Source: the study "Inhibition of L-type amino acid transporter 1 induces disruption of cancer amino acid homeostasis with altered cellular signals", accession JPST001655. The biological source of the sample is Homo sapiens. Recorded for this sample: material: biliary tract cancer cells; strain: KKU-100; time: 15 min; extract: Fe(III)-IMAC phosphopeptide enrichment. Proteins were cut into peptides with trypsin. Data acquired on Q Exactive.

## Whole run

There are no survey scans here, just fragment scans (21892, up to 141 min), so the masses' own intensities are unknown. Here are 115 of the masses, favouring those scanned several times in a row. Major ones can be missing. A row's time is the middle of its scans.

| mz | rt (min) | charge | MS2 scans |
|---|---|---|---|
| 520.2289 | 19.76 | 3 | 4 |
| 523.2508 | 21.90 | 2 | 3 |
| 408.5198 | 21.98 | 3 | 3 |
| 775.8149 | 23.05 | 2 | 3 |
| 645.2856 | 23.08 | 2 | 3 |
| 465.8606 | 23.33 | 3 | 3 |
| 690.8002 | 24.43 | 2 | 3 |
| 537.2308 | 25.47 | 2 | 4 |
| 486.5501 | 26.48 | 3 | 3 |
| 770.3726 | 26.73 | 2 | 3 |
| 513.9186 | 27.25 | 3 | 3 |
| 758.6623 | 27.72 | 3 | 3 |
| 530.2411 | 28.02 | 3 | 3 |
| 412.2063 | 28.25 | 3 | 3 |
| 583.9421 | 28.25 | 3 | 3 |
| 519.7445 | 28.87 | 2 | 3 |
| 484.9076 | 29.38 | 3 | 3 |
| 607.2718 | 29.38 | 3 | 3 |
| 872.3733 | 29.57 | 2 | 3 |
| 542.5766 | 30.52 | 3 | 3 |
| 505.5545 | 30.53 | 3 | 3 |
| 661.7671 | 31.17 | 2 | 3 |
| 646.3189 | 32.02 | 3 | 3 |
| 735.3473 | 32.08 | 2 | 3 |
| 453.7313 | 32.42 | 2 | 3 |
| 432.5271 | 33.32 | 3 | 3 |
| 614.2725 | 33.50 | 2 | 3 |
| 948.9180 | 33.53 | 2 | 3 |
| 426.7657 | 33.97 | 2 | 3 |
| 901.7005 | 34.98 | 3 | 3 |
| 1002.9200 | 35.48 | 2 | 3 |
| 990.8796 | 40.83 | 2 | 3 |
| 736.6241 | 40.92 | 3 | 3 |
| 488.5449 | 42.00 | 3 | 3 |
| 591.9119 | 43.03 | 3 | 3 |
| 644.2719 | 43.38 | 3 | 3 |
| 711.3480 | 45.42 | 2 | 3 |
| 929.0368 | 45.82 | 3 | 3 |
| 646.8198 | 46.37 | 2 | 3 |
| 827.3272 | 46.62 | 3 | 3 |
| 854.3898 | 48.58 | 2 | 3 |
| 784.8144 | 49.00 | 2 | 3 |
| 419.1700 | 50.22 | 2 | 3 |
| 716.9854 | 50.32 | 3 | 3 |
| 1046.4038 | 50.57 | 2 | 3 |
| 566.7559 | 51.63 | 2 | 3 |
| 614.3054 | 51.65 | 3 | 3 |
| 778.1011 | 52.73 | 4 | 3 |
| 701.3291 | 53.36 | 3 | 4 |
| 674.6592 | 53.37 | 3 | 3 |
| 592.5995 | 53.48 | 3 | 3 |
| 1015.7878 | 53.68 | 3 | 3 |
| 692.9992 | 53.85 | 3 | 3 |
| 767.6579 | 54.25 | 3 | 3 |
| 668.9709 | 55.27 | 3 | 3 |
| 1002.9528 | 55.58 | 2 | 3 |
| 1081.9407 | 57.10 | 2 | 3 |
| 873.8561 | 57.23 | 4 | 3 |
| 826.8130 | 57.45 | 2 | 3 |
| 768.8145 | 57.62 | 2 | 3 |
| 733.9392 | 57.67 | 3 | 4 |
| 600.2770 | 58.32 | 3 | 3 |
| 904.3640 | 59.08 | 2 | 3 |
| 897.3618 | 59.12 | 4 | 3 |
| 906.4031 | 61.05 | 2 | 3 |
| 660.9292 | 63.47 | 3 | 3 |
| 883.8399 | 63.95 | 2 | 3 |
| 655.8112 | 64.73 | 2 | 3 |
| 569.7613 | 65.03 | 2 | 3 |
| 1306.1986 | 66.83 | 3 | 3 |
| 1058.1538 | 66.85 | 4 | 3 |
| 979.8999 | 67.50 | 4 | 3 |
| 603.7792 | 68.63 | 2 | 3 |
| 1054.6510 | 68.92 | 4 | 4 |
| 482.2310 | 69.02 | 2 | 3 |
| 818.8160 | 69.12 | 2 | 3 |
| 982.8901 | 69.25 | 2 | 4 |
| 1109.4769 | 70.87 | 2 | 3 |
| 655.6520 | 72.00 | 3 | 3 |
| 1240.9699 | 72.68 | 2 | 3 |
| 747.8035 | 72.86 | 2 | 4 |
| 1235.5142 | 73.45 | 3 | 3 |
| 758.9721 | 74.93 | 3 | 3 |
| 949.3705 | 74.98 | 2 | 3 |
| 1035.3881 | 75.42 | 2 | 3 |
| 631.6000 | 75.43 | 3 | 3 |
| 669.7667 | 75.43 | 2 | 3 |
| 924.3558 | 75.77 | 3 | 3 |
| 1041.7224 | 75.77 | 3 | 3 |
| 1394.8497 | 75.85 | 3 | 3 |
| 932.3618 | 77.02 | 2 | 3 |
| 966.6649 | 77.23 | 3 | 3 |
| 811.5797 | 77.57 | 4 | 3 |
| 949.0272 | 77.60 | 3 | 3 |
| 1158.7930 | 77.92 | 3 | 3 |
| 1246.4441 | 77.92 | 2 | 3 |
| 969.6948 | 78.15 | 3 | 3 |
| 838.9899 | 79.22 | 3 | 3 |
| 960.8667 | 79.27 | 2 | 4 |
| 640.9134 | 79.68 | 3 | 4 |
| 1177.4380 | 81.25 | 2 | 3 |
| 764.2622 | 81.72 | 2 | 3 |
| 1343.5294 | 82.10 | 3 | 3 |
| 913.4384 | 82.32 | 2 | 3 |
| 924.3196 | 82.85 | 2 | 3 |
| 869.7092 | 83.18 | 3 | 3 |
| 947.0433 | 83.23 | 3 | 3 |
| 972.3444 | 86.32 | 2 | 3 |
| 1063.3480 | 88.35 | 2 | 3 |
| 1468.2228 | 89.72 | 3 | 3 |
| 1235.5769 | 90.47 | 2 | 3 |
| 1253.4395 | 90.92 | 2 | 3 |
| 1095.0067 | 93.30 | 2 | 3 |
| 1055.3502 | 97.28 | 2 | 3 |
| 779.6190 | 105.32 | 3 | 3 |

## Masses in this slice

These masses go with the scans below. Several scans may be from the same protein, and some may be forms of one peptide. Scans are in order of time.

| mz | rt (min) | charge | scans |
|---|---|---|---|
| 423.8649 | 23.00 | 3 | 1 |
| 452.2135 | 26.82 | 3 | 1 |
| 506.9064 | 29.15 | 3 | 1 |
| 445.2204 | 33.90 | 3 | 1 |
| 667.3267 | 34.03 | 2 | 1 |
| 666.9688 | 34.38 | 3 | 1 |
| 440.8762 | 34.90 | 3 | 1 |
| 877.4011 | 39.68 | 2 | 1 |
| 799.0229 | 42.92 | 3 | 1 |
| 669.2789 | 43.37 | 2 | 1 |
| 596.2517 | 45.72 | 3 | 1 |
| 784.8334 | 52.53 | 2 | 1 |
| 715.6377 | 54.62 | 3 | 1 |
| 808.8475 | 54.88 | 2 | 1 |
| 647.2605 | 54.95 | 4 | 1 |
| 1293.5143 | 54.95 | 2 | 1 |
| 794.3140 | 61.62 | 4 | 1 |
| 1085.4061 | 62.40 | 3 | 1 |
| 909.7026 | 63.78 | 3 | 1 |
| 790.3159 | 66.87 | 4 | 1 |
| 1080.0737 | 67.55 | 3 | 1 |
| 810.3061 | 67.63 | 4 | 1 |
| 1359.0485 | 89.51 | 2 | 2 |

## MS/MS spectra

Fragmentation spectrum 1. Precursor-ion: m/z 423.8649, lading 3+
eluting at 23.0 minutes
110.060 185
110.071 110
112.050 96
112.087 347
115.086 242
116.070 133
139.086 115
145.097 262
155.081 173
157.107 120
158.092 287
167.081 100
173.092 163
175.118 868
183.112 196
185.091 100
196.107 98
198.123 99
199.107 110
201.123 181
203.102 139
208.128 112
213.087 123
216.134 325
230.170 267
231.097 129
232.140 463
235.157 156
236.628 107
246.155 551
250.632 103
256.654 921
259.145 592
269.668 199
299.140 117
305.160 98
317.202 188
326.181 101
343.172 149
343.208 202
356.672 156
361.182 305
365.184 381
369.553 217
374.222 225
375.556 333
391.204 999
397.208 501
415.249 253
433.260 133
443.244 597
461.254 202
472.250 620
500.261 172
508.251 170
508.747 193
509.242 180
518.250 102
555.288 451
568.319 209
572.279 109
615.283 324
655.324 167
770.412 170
ID: (tmt)-SGS(ph)PDREGR (near certain)
From: Rho guanine nucleotide exchange factor 37 (ARHGEF37, A1IGU5)
Labelled peaks: y1 = 175.118, y2 = 232.140, y3 = 361.182, y4^2 = 259.145, y6^2 = 365.184, b1 = 317.202, b2 = 374.222, y1-H2O = 157.107, y1-NH3 = 158.092, y3-H2O = 343.172, y4-NH3 = 500.261, y4-NH3^2 = 250.632, y5-NH3 = 615.283, y6-NH3^2 = 356.672, b3-H3PO4 = 443.244, b5-H3PO4 = 655.324, prec-H3PO4^3 = 391.204, Imm-R-NH3 = 112.087, cleaved tag = 230.170

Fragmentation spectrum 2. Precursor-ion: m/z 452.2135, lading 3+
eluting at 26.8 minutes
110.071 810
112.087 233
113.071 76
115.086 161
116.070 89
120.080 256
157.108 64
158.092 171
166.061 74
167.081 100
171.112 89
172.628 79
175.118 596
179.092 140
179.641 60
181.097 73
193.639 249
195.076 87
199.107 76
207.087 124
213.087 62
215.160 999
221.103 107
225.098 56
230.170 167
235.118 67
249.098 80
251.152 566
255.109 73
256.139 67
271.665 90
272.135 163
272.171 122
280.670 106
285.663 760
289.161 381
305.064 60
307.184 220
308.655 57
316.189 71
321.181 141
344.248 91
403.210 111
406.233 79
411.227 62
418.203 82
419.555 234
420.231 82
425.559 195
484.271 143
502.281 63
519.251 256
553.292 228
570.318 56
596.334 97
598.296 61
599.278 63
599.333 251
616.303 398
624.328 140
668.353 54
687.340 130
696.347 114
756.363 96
ID: (tmt)-RDS(ph)APTENR (near certain)
From: Rho guanine nucleotide exchange factor 18 (ARHGEF18, Q6ZSZ5)
Labelled peaks: y1 = 175.118, y2 = 289.161, y3 = 418.203, y4 = 519.251, y5 = 616.303, y5^2 = 308.655, y6 = 687.340, b1^2 = 193.639, b2^2 = 251.152, y1-H2O = 157.108, y1-NH3 = 158.092, y2-NH3 = 272.135, y5-H2O = 598.296, y5-NH3 = 599.278, y7-H3PO4 = 756.363, b2-NH3 = 484.271, b3-H3PO4 = 570.318, b3-H3PO4^2 = 285.663, b4-H3PO4^2 = 321.181, b6-H3PO4^2 = 420.231, prec-H3PO4^3 = 419.555, internal PT-CO = 171.112, internal PT-H2O = 181.097, internal PT = 199.107, Imm-R-NH3 = 112.087, cleaved tag = 230.170

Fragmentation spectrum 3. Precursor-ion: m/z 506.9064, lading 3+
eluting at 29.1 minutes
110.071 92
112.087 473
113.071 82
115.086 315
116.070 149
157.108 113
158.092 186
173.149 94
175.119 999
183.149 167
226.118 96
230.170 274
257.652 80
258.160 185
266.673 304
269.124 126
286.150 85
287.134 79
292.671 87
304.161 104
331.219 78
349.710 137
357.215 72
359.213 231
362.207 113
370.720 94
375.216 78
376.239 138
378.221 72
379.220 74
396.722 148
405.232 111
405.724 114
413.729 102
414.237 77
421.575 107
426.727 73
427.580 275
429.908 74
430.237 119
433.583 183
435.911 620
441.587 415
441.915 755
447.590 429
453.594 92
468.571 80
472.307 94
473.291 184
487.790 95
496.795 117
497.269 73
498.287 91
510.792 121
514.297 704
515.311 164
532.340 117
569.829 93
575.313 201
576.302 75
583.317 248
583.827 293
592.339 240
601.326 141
ID: (tmt)-ERS(ph)RS(ph)PIER (near certain)
From: Transcription cofactor vestigial-like protein 4 (VGLL4, Q14135)
Labelled peaks: y1 = 175.119, y2 = 304.161, y4 = 514.297, y4^2 = 257.652, b1 = 359.213, b2 = 515.311, b2^2 = 258.160, y1-H2O = 157.108, y1-NH3 = 158.092, y2-H2O = 286.150, y2-NH3 = 287.134, y4-NH3 = 497.269, y5-H3PO4 = 583.317, b2-NH3 = 498.287, b3-H3PO4^2 = 292.671, b4-H3PO4^2 = 370.720, a1 = 331.219, Imm-R-NH3 = 112.087, cleaved tag = 230.170

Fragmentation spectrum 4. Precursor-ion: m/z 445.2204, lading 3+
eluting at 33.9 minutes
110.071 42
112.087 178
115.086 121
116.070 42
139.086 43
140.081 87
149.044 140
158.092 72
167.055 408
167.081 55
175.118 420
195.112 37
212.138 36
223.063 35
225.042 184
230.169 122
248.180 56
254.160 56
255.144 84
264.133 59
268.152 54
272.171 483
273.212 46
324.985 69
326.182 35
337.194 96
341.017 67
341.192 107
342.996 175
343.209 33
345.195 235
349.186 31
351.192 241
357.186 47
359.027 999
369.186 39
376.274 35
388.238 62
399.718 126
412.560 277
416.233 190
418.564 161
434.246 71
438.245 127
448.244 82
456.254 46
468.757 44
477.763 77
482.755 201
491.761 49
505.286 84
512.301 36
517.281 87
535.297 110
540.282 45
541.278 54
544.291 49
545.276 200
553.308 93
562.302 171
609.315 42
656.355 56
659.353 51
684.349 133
ID: (tmt)-DAERPPS(ph)PR (near certain)
From: SAC3 domain-containing protein 1 (SAC3D1, A6NKF1)
Labelled peaks: y1 = 175.118, y2 = 272.171, b1 = 345.195, b2 = 416.233, b3 = 545.276, b4^2 = 351.192, b5^2 = 399.718, b6^2 = 448.244, y1-NH3 = 158.092, y2-H2O = 254.160, y2-NH3 = 255.144, y3-H3PO4 = 341.192, y4-H3PO4 = 438.245, y5-H3PO4 = 535.297, y5-H3PO4^2 = 268.152, b4-NH3 = 684.349, b7-H3PO4^2 = 482.755, a2 = 388.238, a3 = 517.281, prec-H3PO4^3 = 412.560, internal PP = 195.112, internal AER = 357.186, Imm-R-NH3 = 112.087, cleaved tag = 230.169

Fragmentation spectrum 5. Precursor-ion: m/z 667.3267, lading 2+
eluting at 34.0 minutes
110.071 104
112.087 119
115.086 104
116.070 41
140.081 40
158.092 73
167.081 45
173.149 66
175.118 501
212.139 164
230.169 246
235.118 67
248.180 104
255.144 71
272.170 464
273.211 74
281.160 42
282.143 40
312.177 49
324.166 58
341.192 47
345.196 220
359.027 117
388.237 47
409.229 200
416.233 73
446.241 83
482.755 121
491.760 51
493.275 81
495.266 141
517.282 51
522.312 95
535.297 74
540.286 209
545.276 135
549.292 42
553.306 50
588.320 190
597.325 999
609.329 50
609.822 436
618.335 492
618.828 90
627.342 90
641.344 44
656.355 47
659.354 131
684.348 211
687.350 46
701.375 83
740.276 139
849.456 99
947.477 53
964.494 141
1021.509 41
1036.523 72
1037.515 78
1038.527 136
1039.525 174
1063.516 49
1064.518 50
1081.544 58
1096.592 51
The same neutral mass as scan 4, in a different charge state and at about the same time. The peaks in common include scan 4's b1, b2, b3, y1 and y2.
ID: (tmt)-DAERPPS(ph)PR (near certain)
From: SAC3 domain-containing protein 1 (SAC3D1, A6NKF1)
Labelled peaks: y1 = 175.118, y2 = 272.170, b1 = 345.196, b2 = 416.233, b3 = 545.276, b4 = 701.375, y1-NH3 = 158.092, y2-NH3 = 255.144, y3-H3PO4 = 341.192, y5-H3PO4 = 535.297, y8-H3PO4^2 = 446.241, b4-NH3 = 684.348, b7-H3PO4 = 964.494, b7-H3PO4^2 = 482.755, a2 = 388.237, a3 = 517.282, prec-H3PO4^2 = 618.335, Imm-R-NH3 = 112.087, cleaved tag = 230.169

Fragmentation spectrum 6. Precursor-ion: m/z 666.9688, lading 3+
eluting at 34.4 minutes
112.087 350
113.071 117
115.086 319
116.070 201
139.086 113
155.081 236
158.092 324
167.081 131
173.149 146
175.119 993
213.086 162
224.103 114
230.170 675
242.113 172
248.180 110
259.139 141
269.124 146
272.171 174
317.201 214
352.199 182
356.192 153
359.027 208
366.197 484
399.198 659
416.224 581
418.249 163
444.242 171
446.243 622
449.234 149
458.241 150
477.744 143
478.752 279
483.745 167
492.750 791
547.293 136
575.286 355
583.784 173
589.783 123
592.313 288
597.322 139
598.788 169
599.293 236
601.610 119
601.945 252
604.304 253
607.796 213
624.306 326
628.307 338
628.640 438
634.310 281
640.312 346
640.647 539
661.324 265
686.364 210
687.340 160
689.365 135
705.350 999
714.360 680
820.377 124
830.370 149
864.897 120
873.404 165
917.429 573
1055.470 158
ID: (tmt)-SEERPSS(ph)PDTSTPGSR (very likely) or (tmt)-SEERPS(ph)SPDTSTPGSR (long shot)
The peaks do not settle the modification site.
From: RIMS-binding protein 3A (RIMBP3, Q9UFD9) (or a close relative)
Labelled peaks (top candidate): y1 = 175.119, y4 = 416.224, y5^2 = 259.139, y6 = 604.304, y7 = 705.350, y8 = 820.377, y9 = 917.429, b1 = 317.201, b2 = 446.243, b3 = 575.286, b4^2 = 366.197, b6^2 = 458.241, y1-NH3 = 158.092, y4-NH3 = 399.198, y7-H2O = 687.340, b4-NH3 = 714.360, b6-H2O^2 = 449.234, b7-H3PO4^2 = 492.750, b9-H3PO4^2 = 598.788, a2 = 418.249, a3 = 547.293, prec-H3PO4^3 = 634.310, internal PG = 155.081, internal PD = 213.086, internal PGS-H2O = 224.103, internal PGS = 242.113, Imm-R-NH3 = 112.087, cleaved tag = 230.170, b9-H3PO4^2 M+1 = 599.293

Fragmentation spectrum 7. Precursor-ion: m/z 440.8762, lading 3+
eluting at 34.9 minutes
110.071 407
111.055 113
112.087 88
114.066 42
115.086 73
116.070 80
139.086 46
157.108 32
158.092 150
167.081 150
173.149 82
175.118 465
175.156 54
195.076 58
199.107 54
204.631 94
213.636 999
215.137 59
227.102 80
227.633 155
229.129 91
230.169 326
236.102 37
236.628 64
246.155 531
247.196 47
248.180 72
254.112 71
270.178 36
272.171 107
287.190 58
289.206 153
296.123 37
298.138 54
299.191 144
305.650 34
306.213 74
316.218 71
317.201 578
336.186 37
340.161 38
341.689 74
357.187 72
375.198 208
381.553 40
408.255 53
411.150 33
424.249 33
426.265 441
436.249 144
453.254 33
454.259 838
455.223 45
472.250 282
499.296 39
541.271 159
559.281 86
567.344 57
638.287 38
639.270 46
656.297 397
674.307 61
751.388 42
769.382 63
ID: (tmt)-SHLDS(ph)PEAR (near certain)
From: RNA-binding protein 42 (RBM42, Q9BTD8)
Labelled peaks: y1 = 175.118, y2 = 246.155, y3 = 375.198, y4 = 472.250, y4^2 = 236.628, b1 = 317.201, b2 = 454.259, b2^2 = 227.633, b3 = 567.344, b4^2 = 341.689, y1-H2O = 157.108, y1-NH3 = 158.092, y2-NH3 = 229.129, y3-H2O = 357.187, y4-NH3 = 455.223, y5-H3PO4 = 541.271, y6-H3PO4 = 656.297, y7-H3PO4 = 769.382, b2-H2O = 436.249, b5-H3PO4 = 751.388, a1 = 289.206, a2 = 426.265, internal PE-CO = 199.107, internal PE = 227.102, internal PEA = 298.138, Imm-H = 110.071, Imm-R-NH3 = 112.087, cleaved tag = 230.169

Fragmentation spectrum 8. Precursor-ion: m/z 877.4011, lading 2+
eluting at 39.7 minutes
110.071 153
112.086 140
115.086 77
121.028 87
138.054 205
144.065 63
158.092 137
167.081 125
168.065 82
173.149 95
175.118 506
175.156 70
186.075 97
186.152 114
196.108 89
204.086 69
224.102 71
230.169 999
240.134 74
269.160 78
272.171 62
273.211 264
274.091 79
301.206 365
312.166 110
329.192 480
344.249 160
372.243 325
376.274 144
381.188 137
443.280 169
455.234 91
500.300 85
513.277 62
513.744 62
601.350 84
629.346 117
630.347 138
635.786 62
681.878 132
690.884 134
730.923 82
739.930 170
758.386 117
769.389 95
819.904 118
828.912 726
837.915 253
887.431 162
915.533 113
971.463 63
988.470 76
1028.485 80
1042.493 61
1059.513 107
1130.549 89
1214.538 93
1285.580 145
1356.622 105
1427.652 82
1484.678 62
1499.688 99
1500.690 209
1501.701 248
ID: (tmt)-AAAGEEETAAAGS(ph)PGR (near certain)
From: CREB/ATF bZIP transcription factor (CREBZF, Q9NS37)
Labelled peaks: y1 = 175.118, y3 = 329.192, b1 = 301.206, b2 = 372.243, b3 = 443.280, b4 = 500.300, b5 = 629.346, b6 = 758.386, b7 = 887.431, b8 = 988.470, b9 = 1059.513, b10 = 1130.549, y1-NH3 = 158.092, y3-NH3 = 312.166, y5-H3PO4 = 455.234, y9-H3PO4 = 769.389, a1 = 273.211, a2 = 344.249, a5 = 601.350, Imm-R-NH3 = 112.086, cleaved tag = 230.169

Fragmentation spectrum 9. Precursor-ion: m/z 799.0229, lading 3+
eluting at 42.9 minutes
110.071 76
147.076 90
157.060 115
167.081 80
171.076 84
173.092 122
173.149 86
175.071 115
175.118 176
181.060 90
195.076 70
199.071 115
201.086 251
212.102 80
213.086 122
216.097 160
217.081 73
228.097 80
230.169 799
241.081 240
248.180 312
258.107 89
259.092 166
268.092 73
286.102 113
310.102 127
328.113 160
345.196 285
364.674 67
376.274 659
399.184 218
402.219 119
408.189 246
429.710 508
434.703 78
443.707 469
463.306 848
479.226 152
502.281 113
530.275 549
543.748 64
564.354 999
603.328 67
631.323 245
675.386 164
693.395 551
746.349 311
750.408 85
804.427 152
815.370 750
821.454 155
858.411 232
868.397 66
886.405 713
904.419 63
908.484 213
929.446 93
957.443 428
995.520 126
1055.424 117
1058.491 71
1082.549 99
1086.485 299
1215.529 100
ID: (tmt)-DGQTDS(ph)AAEESSSQETSK(tmt) (near certain)
From: Peregrin (BRPF1, P55201)
Labelled peaks: y1 = 376.274, y2 = 463.306, y3 = 564.354, y4 = 693.395, y5 = 821.454, y6 = 908.484, y7 = 995.520, y8 = 1082.549, b1 = 345.196, b2 = 402.219, b3 = 530.275, b4 = 631.323, b5 = 746.349, b8 = 1055.424, y4-H2O = 675.386, y5-NH3 = 804.427, b6-H3PO4 = 815.370, b7-H3PO4 = 886.405, b8-H3PO4 = 957.443, b9-H3PO4 = 1086.485, b10-H3PO4 = 1215.529, a3 = 502.281, a4 = 603.328, internal SS-CO = 147.076, internal SS-H2O = 157.060, internal AE-CO = 173.092, internal SS = 175.071, internal TD-H2O = 199.071, internal AE = 201.086, internal SQ = 216.097, internal TD = 217.081, internal EE-H2O = 241.081, internal QE = 258.107, internal EE = 259.092, cleaved tag = 230.169

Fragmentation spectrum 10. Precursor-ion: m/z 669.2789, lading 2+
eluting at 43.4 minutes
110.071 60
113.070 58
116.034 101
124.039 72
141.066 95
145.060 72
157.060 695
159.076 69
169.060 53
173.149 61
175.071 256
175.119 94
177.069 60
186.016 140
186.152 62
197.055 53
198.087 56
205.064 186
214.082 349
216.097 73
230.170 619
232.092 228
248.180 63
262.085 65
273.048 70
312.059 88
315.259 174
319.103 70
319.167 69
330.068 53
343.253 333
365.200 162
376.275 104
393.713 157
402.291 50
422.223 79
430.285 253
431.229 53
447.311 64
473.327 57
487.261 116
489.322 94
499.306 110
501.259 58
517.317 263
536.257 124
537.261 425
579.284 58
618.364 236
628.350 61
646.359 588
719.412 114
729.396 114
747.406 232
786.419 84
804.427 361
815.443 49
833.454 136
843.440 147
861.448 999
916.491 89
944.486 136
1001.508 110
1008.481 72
ID: (tmt)-LSSETGGM(ox)GSS(ph) (likely) or (tmt)-LSSETGGM(ox)GS(ph)S (long shot)
The peaks do not settle the modification site.
From: Poly(rC)-binding protein 2 (PCBP2, Q15366)
Labelled peaks (top candidate): y1 = 186.016, y2 = 273.048, y3 = 330.068, b1 = 343.253, b2 = 430.285, b3 = 517.317, b4 = 646.359, b5 = 747.406, b6 = 804.427, b7 = 861.448, b8 = 1008.481, y2-H3PO4 = 175.071, y3-H3PO4 = 232.092, y3-H2O = 312.059, b3-H2O = 499.306, b4-H2O = 628.350, b5-H2O = 729.396, b6-H2O = 786.419, b7-H2O = 843.440, b8-CH4SO = 944.486, b9-CH4SO = 1001.508, a1 = 315.259, a2 = 402.291, a3 = 489.322, a4 = 618.364, a5 = 719.412, a7 = 833.454, internal TG-H2O = 141.066, internal GS = 145.060, internal TG = 159.076, internal GM(ox)-CO = 177.069, internal TGG-H2O = 198.087, internal GM(ox) = 205.064, internal TGG = 216.097, internal GGM(ox) = 262.085, internal GGM(ox)G = 319.103, cleaved tag = 230.170

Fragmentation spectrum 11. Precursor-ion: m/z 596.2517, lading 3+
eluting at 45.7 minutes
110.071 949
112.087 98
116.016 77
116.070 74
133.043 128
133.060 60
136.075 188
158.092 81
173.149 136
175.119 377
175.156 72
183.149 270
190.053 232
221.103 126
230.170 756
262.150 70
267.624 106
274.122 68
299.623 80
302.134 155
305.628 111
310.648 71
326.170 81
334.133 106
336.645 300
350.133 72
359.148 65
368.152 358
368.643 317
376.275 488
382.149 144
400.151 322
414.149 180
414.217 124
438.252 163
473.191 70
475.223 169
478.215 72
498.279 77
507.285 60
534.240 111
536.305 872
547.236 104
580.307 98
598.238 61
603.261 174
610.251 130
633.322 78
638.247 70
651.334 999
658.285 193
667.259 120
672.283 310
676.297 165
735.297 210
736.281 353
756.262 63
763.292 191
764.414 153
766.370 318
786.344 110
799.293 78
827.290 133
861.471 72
ID: (tmt)-S(ph)DEDQHDAYLER (very likely)
From: FACT complex subunit SSRP1 (SSRP1, Q08945)
Labelled peaks: y1 = 175.119, y4 = 580.307, y6 = 766.370, b4 = 756.262, y1-NH3 = 158.092, b2-H3PO4 = 414.217, b4-H3PO4 = 658.285, b5-H3PO4 = 786.344, internal DAY = 350.133, Imm-H = 110.071, Imm-R-NH3 = 112.087, Imm-Y = 136.075, cleaved tag = 230.170

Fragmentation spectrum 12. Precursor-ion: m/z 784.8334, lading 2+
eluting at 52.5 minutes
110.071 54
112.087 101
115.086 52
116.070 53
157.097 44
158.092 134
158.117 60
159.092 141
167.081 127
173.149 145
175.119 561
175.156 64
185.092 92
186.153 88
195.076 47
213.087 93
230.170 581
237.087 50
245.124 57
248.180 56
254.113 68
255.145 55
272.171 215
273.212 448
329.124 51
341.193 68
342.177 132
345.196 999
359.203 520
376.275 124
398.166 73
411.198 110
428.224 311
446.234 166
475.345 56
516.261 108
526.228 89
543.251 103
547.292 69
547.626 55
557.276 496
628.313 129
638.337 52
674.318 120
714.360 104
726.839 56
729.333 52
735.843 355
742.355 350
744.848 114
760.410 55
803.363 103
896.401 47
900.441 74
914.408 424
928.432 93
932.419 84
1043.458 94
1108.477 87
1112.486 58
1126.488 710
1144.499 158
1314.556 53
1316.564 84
ID: (tmt)-DPDANWDS(ph)PSR (near certain)
From: AF4/FMR2 family member 4 (AFF4, Q9UHB7)
Labelled peaks: y1 = 175.119, y3 = 359.203, b1 = 345.196, b3 = 557.276, b4 = 628.313, b5 = 742.355, b6 = 928.432, b7 = 1043.458, y1-NH3 = 158.092, y2-NH3 = 245.124, y3-H2O = 341.193, y3-NH3 = 342.177, y4-H3PO4 = 428.224, y5-H3PO4 = 543.251, y6-H3PO4 = 729.333, y8-H3PO4 = 914.408, y10-H3PO4 = 1126.488, b8-H3PO4 = 1112.486, a5 = 714.360, a6 = 900.441, prec-H3PO4^2 = 735.843, internal PS-CO = 157.097, internal PS-H2O = 167.081, internal PS = 185.092, internal PD = 213.087, internal PDAN = 398.166, Imm-R-NH3 = 112.087, Imm-W = 159.092, cleaved tag = 230.170

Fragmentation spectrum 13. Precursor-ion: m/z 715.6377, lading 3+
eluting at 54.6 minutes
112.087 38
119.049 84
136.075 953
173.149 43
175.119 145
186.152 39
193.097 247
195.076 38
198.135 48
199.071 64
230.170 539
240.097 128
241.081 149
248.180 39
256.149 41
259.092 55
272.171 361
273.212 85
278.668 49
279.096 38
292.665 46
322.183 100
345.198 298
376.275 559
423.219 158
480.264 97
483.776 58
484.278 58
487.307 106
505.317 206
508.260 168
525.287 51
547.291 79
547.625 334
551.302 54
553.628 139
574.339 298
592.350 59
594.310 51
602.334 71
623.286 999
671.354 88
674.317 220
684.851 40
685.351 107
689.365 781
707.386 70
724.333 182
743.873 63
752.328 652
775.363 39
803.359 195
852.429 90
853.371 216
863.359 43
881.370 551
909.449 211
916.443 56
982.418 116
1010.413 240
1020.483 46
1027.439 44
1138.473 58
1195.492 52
ID: (tmt)-DYDEEEQGYDS(ph)EK(tmt) (near certain)
From: Serine/arginine-rich splicing factor 11 (SRSF11, Q05519)
Labelled peaks: y1 = 376.275, y2 = 505.317, b1 = 345.198, b2 = 508.260, b3 = 623.286, b4 = 752.328, b5 = 881.370, b6 = 1010.413, b7 = 1138.473, b8 = 1195.492, y2-H2O = 487.307, y3-H3PO4 = 574.339, y4-H3PO4 = 689.365, y5-H3PO4 = 852.429, y6-H3PO4 = 909.449, b5-H2O = 863.359, a2 = 480.264, a4 = 724.333, a5 = 853.371, a6 = 982.418, internal EE-H2O = 241.081, internal EE = 259.092, internal YD = 279.096, Imm-Y = 136.075, cleaved tag = 230.170

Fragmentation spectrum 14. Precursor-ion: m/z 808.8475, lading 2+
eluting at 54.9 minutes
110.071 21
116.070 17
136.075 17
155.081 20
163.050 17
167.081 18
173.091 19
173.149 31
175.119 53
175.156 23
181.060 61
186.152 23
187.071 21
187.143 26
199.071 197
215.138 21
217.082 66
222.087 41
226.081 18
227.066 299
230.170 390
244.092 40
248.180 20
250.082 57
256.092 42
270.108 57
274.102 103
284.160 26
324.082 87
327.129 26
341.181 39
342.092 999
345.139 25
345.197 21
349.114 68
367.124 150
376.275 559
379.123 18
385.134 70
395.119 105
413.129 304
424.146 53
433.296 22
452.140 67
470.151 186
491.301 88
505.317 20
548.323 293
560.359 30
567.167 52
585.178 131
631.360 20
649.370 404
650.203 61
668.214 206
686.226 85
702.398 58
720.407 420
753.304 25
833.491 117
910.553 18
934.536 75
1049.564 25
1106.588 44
ID: (ac)-S(ph)DDAGDTLATGDK(tmt) (near certain)
From: Protein NOXP20 (FAM114A1, Q8IWE2)
Labelled peaks: y1 = 376.275, y2 = 491.301, y3 = 548.323, y4 = 649.370, y5 = 720.407, y6 = 833.491, y7 = 934.536, y8 = 1049.564, y9 = 1106.588, y4-H2O = 631.360, y5-H2O = 702.398, b2-H3PO4 = 227.066, b3-H3PO4 = 342.092, b4-H3PO4 = 413.129, b5-H3PO4 = 470.151, b6-H3PO4 = 585.178, b7-H3PO4 = 686.226, internal AT-H2O = 155.081, internal AT = 173.091, internal DA = 187.071, internal TL-CO = 187.143, internal DT-H2O = 199.071, internal TL = 215.138, internal DT = 217.082, internal DAG = 244.092, internal GDT-H2O = 256.092, internal GDT = 274.102, internal AGDT = 345.139, cleaved tag = 230.170

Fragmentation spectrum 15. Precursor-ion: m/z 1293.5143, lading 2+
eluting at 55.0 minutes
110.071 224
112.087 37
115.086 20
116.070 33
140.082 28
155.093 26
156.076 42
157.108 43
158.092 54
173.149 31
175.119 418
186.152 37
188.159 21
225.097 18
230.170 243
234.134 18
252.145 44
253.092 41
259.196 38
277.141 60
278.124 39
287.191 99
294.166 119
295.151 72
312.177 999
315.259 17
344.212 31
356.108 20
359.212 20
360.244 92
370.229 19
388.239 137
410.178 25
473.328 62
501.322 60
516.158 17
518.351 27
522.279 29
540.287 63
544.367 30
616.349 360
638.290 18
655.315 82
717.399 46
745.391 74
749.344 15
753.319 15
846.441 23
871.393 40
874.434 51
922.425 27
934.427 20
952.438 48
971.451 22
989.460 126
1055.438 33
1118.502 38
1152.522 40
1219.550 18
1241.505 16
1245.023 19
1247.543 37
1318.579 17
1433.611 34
ID: (tmt)-GTLDEEDEEADS(ph)DTDDIDHR (near certain)
From: GPN-loop GTPase 1 (GPN1, Q9HCN4)
Labelled peaks: y1 = 175.119, y2 = 312.177, y4 = 540.287, y5 = 655.315, y7 = 871.393, b1 = 287.191, b2 = 388.239, b3 = 501.322, b4 = 616.349, b5 = 745.391, b6 = 874.434, b7 = 989.460, b8 = 1118.502, b9 = 1247.543, b10 = 1318.579, b11 = 1433.611, y1-H2O = 157.108, y1-NH3 = 158.092, y2-H2O = 294.166, y2-NH3 = 295.151, y3-NH3 = 410.178, y4-H2O = 522.279, y5-NH3 = 638.290, y6-NH3 = 753.319, y9-H3PO4 = 1055.438, y11-H3PO4 = 1241.505, b2-H2O = 370.229, b7-H2O = 971.451, a1 = 259.196, a2 = 360.244, a3 = 473.328, a5 = 717.399, a6 = 846.441, a9 = 1219.550, internal DH-CO = 225.097, internal DH = 253.092, Imm-H = 110.071, Imm-R-NH3 = 112.087, cleaved tag = 230.170

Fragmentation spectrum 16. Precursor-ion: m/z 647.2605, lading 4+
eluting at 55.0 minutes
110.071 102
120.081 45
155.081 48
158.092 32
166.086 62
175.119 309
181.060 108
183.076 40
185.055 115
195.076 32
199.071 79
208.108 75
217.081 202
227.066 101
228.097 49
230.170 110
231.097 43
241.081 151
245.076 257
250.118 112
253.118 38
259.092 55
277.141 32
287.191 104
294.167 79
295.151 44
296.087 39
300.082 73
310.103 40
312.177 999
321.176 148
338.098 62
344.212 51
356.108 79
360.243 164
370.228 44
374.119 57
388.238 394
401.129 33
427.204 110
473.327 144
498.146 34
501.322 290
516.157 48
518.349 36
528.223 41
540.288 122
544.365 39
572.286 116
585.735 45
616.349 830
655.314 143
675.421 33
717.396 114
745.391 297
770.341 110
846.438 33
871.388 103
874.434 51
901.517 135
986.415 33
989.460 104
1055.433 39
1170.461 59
The same neutral mass as scan 15, at another charge and at about the same time. The peaks in common include scan 15's b5, b6, b7, y1, y2, y4, y5 and y7.
ID: (tmt)-GTLDEEDEEADS(ph)DTDDIDHR (near certain)
From: GPN-loop GTPase 1 (GPN1, Q9HCN4)
Labelled peaks: y1 = 175.119, y2 = 312.177, y3 = 427.204, y4 = 540.288, y5 = 655.314, y6 = 770.341, y7 = 871.388, y8 = 986.415, b1 = 287.191, b2 = 388.238, b3 = 501.322, b4 = 616.349, b5 = 745.391, b6 = 874.434, b7 = 989.460, y1-NH3 = 158.092, y2-H2O = 294.167, y2-NH3 = 295.151, y9-H3PO4 = 1055.433, y9-H3PO4^2 = 528.223, y10-H3PO4 = 1170.461, y10-H3PO4^2 = 585.735, b2-H2O = 370.228, a2 = 360.243, a3 = 473.327, a5 = 717.396, a6 = 846.438, internal DT-H2O = 199.071, internal DT = 217.081, internal DE-H2O = 227.066, internal EE-CO = 231.097, internal EE-H2O = 241.081, internal DE = 245.076, internal EE = 259.092, internal DEE-H2O = 356.108, internal DEE = 374.119, Imm-H = 110.071, cleaved tag = 230.170

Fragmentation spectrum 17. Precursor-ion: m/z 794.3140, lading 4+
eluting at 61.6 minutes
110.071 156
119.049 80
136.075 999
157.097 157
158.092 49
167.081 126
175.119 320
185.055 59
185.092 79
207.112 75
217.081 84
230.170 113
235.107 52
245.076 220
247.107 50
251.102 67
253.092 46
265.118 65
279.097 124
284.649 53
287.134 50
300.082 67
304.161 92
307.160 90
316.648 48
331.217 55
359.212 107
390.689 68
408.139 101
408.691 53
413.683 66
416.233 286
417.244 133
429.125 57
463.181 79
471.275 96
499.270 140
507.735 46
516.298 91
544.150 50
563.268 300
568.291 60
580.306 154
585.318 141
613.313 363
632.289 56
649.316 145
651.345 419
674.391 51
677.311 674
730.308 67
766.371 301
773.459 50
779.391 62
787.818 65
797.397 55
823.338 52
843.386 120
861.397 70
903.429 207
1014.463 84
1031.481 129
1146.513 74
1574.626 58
Compared with scan 11, the neutral mass is about 1387.49 Da heavier. Recurring here: that scan's y1, y4 and y6.
ID: (tmt)-EGM(ox)NPSYDEYADS(ph)DEDQHDAYLER (near certain)
From: FACT complex subunit SSRP1 (SSRP1, Q08945)
Labelled peaks: y1 = 175.119, y2 = 304.161, y3 = 417.244, y4 = 580.306, y5 = 651.345, y6 = 766.371, y7 = 903.429, y8 = 1031.481, y9 = 1146.513, b1 = 359.212, b2 = 416.233, b3 = 563.268, b4 = 677.311, b6 = 861.397, y1-NH3 = 158.092, y2-NH3 = 287.134, y8-NH3 = 1014.463, y8-NH3^2 = 507.735, y12-H3PO4^2 = 730.308, y13-H3PO4 = 1574.626, y13-H3PO4^2 = 787.818, y14-H3PO4^2 = 823.338, b3-CH4SO = 499.270, b4-CH4SO = 613.313, b6-CH4SO = 797.397, b6-H2O = 843.386, a1 = 331.217, a4 = 649.316, internal PS-CO = 157.097, internal PS-H2O = 167.081, internal PS = 185.092, internal YA-CO = 207.112, internal DE-CO = 217.081, internal YA = 235.107, internal DE = 245.076, internal SY = 251.102, internal HD = 253.092, internal YD = 279.097, internal YDE = 408.139, internal PSYD = 463.181, Imm-H = 110.071, Imm-Y = 136.075, cleaved tag = 230.170

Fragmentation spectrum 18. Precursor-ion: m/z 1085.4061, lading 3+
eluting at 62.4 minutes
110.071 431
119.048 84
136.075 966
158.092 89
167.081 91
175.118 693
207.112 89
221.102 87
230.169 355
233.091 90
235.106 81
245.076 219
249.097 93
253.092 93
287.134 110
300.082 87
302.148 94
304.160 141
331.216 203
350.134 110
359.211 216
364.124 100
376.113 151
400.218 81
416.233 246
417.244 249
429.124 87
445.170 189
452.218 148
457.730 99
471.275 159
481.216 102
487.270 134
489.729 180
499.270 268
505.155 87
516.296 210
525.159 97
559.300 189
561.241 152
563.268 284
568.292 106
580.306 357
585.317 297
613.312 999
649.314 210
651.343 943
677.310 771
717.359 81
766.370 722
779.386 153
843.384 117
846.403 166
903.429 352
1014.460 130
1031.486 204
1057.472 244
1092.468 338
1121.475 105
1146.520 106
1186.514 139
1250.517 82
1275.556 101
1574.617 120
Relative to scan 17, this peptide measures about 79.97 Da heavier. The peaks in common include scan 17's y2, y3, y4, y5, y6, y7, y8 and y9.
ID: (tmt)-EGM(ox)NPS(ph)YDEYADS(ph)DEDQHDAYLER (likely) or (tmt)-EGM(ox)NPS(ph)YDEY(ph)ADSDEDQHDAYLER (long shot)
The peaks do not settle the modification site.
From: FACT complex subunit SSRP1 (SSRP1, Q08945)
Labelled peaks (top candidate): y1 = 175.118, y2 = 304.160, y3 = 417.244, y4 = 580.306, y5 = 651.343, y6 = 766.370, y7 = 903.429, y7^2 = 452.218, y8 = 1031.486, y9 = 1146.520, y10 = 1275.556, b1 = 359.211, b2 = 416.233, b3 = 563.268, b4 = 677.310, y1-NH3 = 158.092, y2-NH3 = 287.134, y3-NH3 = 400.218, y8-NH3 = 1014.460, y13-H3PO4 = 1574.617, b3-CH4SO = 499.270, b4-CH4SO = 613.312, b6-H3PO4 = 843.384, b8-H3PO4 = 1121.475, b9-H3PO4 = 1250.517, a1 = 331.216, a4 = 649.314, internal YA-CO = 207.112, internal YA = 235.106, internal DE = 245.076, internal HD = 253.092, internal YAD = 350.134, Imm-H = 110.071, Imm-Y = 136.075, cleaved tag = 230.169

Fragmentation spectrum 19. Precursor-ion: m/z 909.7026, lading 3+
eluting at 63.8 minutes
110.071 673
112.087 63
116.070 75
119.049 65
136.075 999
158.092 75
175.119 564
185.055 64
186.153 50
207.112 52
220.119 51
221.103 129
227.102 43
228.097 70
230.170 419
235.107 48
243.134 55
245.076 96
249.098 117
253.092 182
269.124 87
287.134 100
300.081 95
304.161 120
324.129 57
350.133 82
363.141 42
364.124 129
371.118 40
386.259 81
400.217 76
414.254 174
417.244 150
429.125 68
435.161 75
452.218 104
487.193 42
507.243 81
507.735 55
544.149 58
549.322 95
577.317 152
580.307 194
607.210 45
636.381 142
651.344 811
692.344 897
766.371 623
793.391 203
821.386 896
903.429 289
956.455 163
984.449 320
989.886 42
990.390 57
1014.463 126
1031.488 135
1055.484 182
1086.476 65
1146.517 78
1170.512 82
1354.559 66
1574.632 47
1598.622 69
Against scan 11, the neutral mass is about 940.35 Da heavier. Shared peaks include that scan's y1, y4 and y6.
ID: (tmt)-PSYDEYADS(ph)DEDQHDAYLER (near certain)
From: FACT complex subunit SSRP1 (SSRP1, Q08945)
Labelled peaks: y1 = 175.119, y2 = 304.161, y3 = 417.244, y4 = 580.307, y5 = 651.344, y6 = 766.371, y7 = 903.429, y7^2 = 452.218, y8 = 1031.488, y9 = 1146.517, b2 = 414.254, b3 = 577.317, b4 = 692.344, b5 = 821.386, b6 = 984.449, b7 = 1055.484, b8 = 1170.512, y1-NH3 = 158.092, y2-NH3 = 287.134, y3-NH3 = 400.217, y8-NH3 = 1014.463, y8-H2O^2 = 507.243, y8-NH3^2 = 507.735, y13-H3PO4 = 1574.632, b10-H3PO4 = 1354.559, b12-H3PO4 = 1598.622, b15-H3PO4^2 = 989.886, a2 = 386.259, a3 = 549.322, a5 = 793.391, a6 = 956.455, internal YA-CO = 207.112, internal YA = 235.107, internal LE = 243.134, internal DE = 245.076, internal HD = 253.092, internal HDA = 324.129, internal YAD = 350.133, internal HDAY = 487.193, Imm-H = 110.071, Imm-R-NH3 = 112.087, Imm-Y = 136.075, cleaved tag = 230.170, b15-H3PO4^2 M+1 = 990.390

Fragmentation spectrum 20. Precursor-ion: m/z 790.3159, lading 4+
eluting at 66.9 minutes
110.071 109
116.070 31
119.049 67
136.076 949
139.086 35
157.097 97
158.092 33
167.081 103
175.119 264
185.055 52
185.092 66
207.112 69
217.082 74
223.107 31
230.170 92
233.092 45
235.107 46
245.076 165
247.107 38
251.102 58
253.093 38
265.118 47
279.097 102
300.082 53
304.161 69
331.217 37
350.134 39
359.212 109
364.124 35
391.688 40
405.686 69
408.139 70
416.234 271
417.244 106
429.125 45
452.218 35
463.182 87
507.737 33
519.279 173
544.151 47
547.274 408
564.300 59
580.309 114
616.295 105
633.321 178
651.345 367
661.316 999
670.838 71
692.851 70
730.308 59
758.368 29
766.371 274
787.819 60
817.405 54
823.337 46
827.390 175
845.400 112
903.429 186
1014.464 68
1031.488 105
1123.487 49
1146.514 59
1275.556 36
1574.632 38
Compared with scan 17, this peptide measures about 15.99 Da lighter. The peaks in common include scan 17's y2, y3, y4, y5, y6, y7, y8 and y9. Shifted by that mass: that scan's b3 to 547.274, b4 to 661.316, b6 to 845.400.
ID: (tmt)-EGMNPSYDEYADS(ph)DEDQHDAYLER (near certain)
From: FACT complex subunit SSRP1 (SSRP1, Q08945)
Labelled peaks: y1 = 175.119, y2 = 304.161, y3 = 417.244, y4 = 580.309, y5 = 651.345, y6 = 766.371, y7 = 903.429, y7^2 = 452.218, y8 = 1031.488, y9 = 1146.514, y10 = 1275.556, b1 = 359.212, b2 = 416.234, b3 = 547.274, b4 = 661.316, b5 = 758.368, b6 = 845.400, b8 = 1123.487, y1-NH3 = 158.092, y8-NH3 = 1014.464, y8-NH3^2 = 507.737, y12-H3PO4^2 = 730.308, y13-H3PO4 = 1574.632, y13-H3PO4^2 = 787.819, y14-H3PO4^2 = 823.337, b6-H2O = 827.390, a1 = 331.217, a3 = 519.279, a4 = 633.321, a6 = 817.405, internal PS-CO = 157.097, internal PS-H2O = 167.081, internal PS = 185.092, internal YA-CO = 207.112, internal DE-CO = 217.082, internal SY-CO = 223.107, internal SY-H2O = 233.092, internal YA = 235.107, internal DE = 245.076, internal SY = 251.102, internal HD = 253.093, internal YD = 279.097, internal YAD = 350.134, internal YDE = 408.139, internal PSYD = 463.182, Imm-H = 110.071, Imm-Y = 136.076, cleaved tag = 230.170

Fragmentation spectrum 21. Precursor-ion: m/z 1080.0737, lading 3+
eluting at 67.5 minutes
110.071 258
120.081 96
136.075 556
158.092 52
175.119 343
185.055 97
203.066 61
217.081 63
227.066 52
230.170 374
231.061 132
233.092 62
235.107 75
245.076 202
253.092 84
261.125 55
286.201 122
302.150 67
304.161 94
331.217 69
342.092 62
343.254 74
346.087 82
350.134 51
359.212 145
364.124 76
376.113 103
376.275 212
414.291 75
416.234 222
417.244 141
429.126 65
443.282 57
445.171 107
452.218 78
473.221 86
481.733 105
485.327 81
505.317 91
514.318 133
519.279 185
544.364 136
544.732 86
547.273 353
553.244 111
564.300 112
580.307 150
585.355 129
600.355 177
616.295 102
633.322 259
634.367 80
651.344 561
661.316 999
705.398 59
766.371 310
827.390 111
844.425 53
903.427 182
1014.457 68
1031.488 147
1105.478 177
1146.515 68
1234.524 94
Compared with scan 20, the neutral mass is about 79.96 Da heavier. Recurring here: scan 20's y3, y4, y5, y6, y7, y7^2, y8 and y9.
ID: (tmt)-EGMNPS(ph)YDEYADS(ph)DEDQHDAYLER (toss-up) or (tmt)-EGMNPS(ph)YDEY(ph)ADSDEDQHDAYLER (toss-up)
The peaks do not settle the modification site.
From: FACT complex subunit SSRP1 (SSRP1, Q08945)
Labelled peaks (top candidate): y1 = 175.119, y2 = 304.161, y3 = 417.244, y4 = 580.307, y5 = 651.344, y6 = 766.371, y7 = 903.427, y7^2 = 452.218, y8 = 1031.488, y9 = 1146.515, b1 = 359.212, b2 = 416.234, b3 = 547.273, b4 = 661.316, y1-NH3 = 158.092, y8-NH3 = 1014.457, b6-H3PO4 = 827.390, b8-H3PO4 = 1105.478, b9-H3PO4 = 1234.524, a1 = 331.217, a3 = 519.279, a4 = 633.322, internal DE-CO = 217.081, internal DE-H2O = 227.066, internal YA = 235.107, internal DE = 245.076, internal HD = 253.092, internal YAD = 350.134, Imm-H = 110.071, Imm-Y = 136.075, cleaved tag = 230.170

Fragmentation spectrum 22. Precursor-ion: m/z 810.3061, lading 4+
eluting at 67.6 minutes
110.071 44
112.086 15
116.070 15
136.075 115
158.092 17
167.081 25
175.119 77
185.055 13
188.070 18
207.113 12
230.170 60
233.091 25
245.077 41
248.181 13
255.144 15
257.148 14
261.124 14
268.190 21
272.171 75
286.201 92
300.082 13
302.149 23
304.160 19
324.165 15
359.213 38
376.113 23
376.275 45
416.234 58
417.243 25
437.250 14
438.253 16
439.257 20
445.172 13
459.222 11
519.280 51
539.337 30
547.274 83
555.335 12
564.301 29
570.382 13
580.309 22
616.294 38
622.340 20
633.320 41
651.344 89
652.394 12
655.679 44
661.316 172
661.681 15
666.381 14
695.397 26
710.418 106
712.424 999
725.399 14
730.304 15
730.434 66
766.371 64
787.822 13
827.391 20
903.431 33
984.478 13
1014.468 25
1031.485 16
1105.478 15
Relative to scan 20, this peptide measures about 79.96 Da heavier. Recurring here: scan 20's y1, y2, y3, y4, y5, y6, y7 and y8.
ID: (tmt)-EGMNPS(ph)YDEYADS(ph)DEDQHDAYLER (likely) or (tmt)-EGMNPSYDEY(ph)ADS(ph)DEDQHDAYLER (long shot)
The peaks do not settle the modification site.
From: FACT complex subunit SSRP1 (SSRP1, Q08945)
Labelled peaks (top candidate): y1 = 175.119, y2 = 304.160, y3 = 417.243, y4 = 580.309, y5 = 651.344, y6 = 766.371, y7 = 903.431, y8 = 1031.485, b1 = 359.213, b2 = 416.234, b3 = 547.274, b4 = 661.316, y1-NH3 = 158.092, y8-NH3 = 1014.468, y12-H3PO4^2 = 730.304, y13-H3PO4^2 = 787.822, b6-H3PO4 = 827.391, b8-H3PO4 = 1105.478, a3 = 519.280, a4 = 633.320, Imm-H = 110.071, Imm-R-NH3 = 112.086, Imm-Y = 136.075, cleaved tag = 230.170

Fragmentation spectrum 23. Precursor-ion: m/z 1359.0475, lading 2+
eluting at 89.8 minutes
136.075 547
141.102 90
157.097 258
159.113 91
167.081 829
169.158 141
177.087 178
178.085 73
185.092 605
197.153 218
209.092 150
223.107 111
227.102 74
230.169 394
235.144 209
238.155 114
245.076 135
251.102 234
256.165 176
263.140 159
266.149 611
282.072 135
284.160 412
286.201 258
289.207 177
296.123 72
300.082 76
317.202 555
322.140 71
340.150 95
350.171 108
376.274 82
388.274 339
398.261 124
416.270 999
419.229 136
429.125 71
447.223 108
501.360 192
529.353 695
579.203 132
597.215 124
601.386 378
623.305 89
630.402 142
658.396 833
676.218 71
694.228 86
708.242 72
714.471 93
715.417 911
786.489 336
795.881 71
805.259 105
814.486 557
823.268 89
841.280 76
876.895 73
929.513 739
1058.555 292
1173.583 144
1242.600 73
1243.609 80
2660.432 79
ID: (tmt)-SVIEGVDEDS(ph)DIS(ph)DDEPSVYSA (likely) or (tmt)-SVIEGVDEDS(ph)DISDDEPS(ph)VYSA (long shot) or (tmt)-SVIEGVDEDSDIS(ph)DDEPS(ph)VYSA (long shot)
The peaks do not settle the modification site.
From: Lysosomal cobalamin transport escort protein LMBD1 (LMBRD1, Q9NUN5)
Labelled peaks (top candidate): y2 = 177.087, y3 = 340.150, y6 = 623.305, b1 = 317.202, b2 = 416.270, b3 = 529.353, b4 = 658.396, b5 = 715.417, b6 = 814.486, b7 = 929.513, b8 = 1058.555, b9 = 1173.583, y3-H2O = 322.140, b2-H2O = 398.261, b10-H3PO4 = 1242.600, a1 = 289.207, a2 = 388.274, a3 = 501.360, a4 = 630.402, a6 = 786.489, internal GV = 157.097, internal PS-H2O = 167.081, internal PS = 185.092, internal EP-H2O = 209.092, internal YS-CO = 223.107, internal EP = 227.102, internal VY-CO = 235.144, internal DE = 245.076, internal YS = 251.102, internal VY = 263.140, internal PSV-H2O = 266.149, internal PSV = 284.160, internal SVY = 350.171, internal PSVY = 447.223, Imm-Y = 136.075, cleaved tag = 230.169, b10-H3PO4 M+1 = 1243.609

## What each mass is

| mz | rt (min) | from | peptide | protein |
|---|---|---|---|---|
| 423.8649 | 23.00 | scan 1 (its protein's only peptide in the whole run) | (tmt)-SGS(ph)PDREGR | ARHGEF37 (rests on one peptide) |
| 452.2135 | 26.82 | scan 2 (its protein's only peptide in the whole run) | (tmt)-RDS(ph)APTENR | ARHGEF18 (rests on one peptide) |
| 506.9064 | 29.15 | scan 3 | (tmt)-ERS(ph)RS(ph)PIER | VGLL4 |
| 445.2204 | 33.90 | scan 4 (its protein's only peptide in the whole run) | (tmt)-DAERPPS(ph)PR | SAC3D1 (rests on one peptide) |
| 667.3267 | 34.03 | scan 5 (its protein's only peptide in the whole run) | (tmt)-DAERPPS(ph)PR | SAC3D1 (rests on one peptide) |
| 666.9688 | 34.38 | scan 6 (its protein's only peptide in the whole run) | (tmt)-SEERPSS(ph)PDTSTPGSR (site uncertain) | RIMBP3 (or a close relative) (rests on one peptide) |
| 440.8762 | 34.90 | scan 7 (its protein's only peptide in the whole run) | (tmt)-SHLDS(ph)PEAR | RBM42 (rests on one peptide) |
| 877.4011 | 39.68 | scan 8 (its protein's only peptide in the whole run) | (tmt)-AAAGEEETAAAGS(ph)PGR | CREBZF (rests on one peptide) |
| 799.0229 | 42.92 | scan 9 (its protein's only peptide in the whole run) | (tmt)-DGQTDS(ph)AAEESSSQETSK(tmt) | BRPF1 (rests on one peptide) |
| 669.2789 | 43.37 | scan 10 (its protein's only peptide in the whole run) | (tmt)-LSSETGGM(ox)GSS(ph) (site uncertain) | PCBP2 (rests on one peptide) |
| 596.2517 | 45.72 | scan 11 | (tmt)-S(ph)DEDQHDAYLER | SSRP1 |
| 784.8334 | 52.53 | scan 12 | (tmt)-DPDANWDS(ph)PSR | AFF4 |
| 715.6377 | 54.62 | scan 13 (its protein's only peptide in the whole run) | (tmt)-DYDEEEQGYDS(ph)EK(tmt) | SRSF11 (rests on one peptide) |
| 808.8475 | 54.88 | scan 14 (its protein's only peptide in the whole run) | (ac)-S(ph)DDAGDTLATGDK(tmt) | FAM114A1 (rests on one peptide) |
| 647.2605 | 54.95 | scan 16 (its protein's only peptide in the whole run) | (tmt)-GTLDEEDEEADS(ph)DTDDIDHR | GPN1 (rests on one peptide) |
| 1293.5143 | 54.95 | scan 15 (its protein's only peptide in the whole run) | (tmt)-GTLDEEDEEADS(ph)DTDDIDHR | GPN1 (rests on one peptide) |
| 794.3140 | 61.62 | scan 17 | (tmt)-EGM(ox)NPSYDEYADS(ph)DEDQHDAYLER | SSRP1 |
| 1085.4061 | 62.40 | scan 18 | (tmt)-EGM(ox)NPS(ph)YDEYADS(ph)DEDQHDAYLER (site uncertain) | SSRP1 |
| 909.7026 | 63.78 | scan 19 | (tmt)-PSYDEYADS(ph)DEDQHDAYLER | SSRP1 |
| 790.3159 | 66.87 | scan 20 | (tmt)-EGMNPSYDEYADS(ph)DEDQHDAYLER | SSRP1 |
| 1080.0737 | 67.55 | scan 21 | (tmt)-EGMNPS(ph)YDEYADS(ph)DEDQHDAYLER (site uncertain) | SSRP1 |
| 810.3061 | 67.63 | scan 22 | (tmt)-EGMNPS(ph)YDEYADS(ph)DEDQHDAYLER (site uncertain) | SSRP1 |
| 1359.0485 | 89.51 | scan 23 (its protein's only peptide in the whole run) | (tmt)-SVIEGVDEDS(ph)DIS(ph)DDEPSVYSA (site uncertain) | LMBRD1 (rests on one peptide) |

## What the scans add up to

- Scans 11, 17, 18, 19, 20, 21 and 22: 3 peptides of FACT complex subunit SSRP1 (SSRP1, Q08945). These scans cover residues 432-455 of its 709 residues.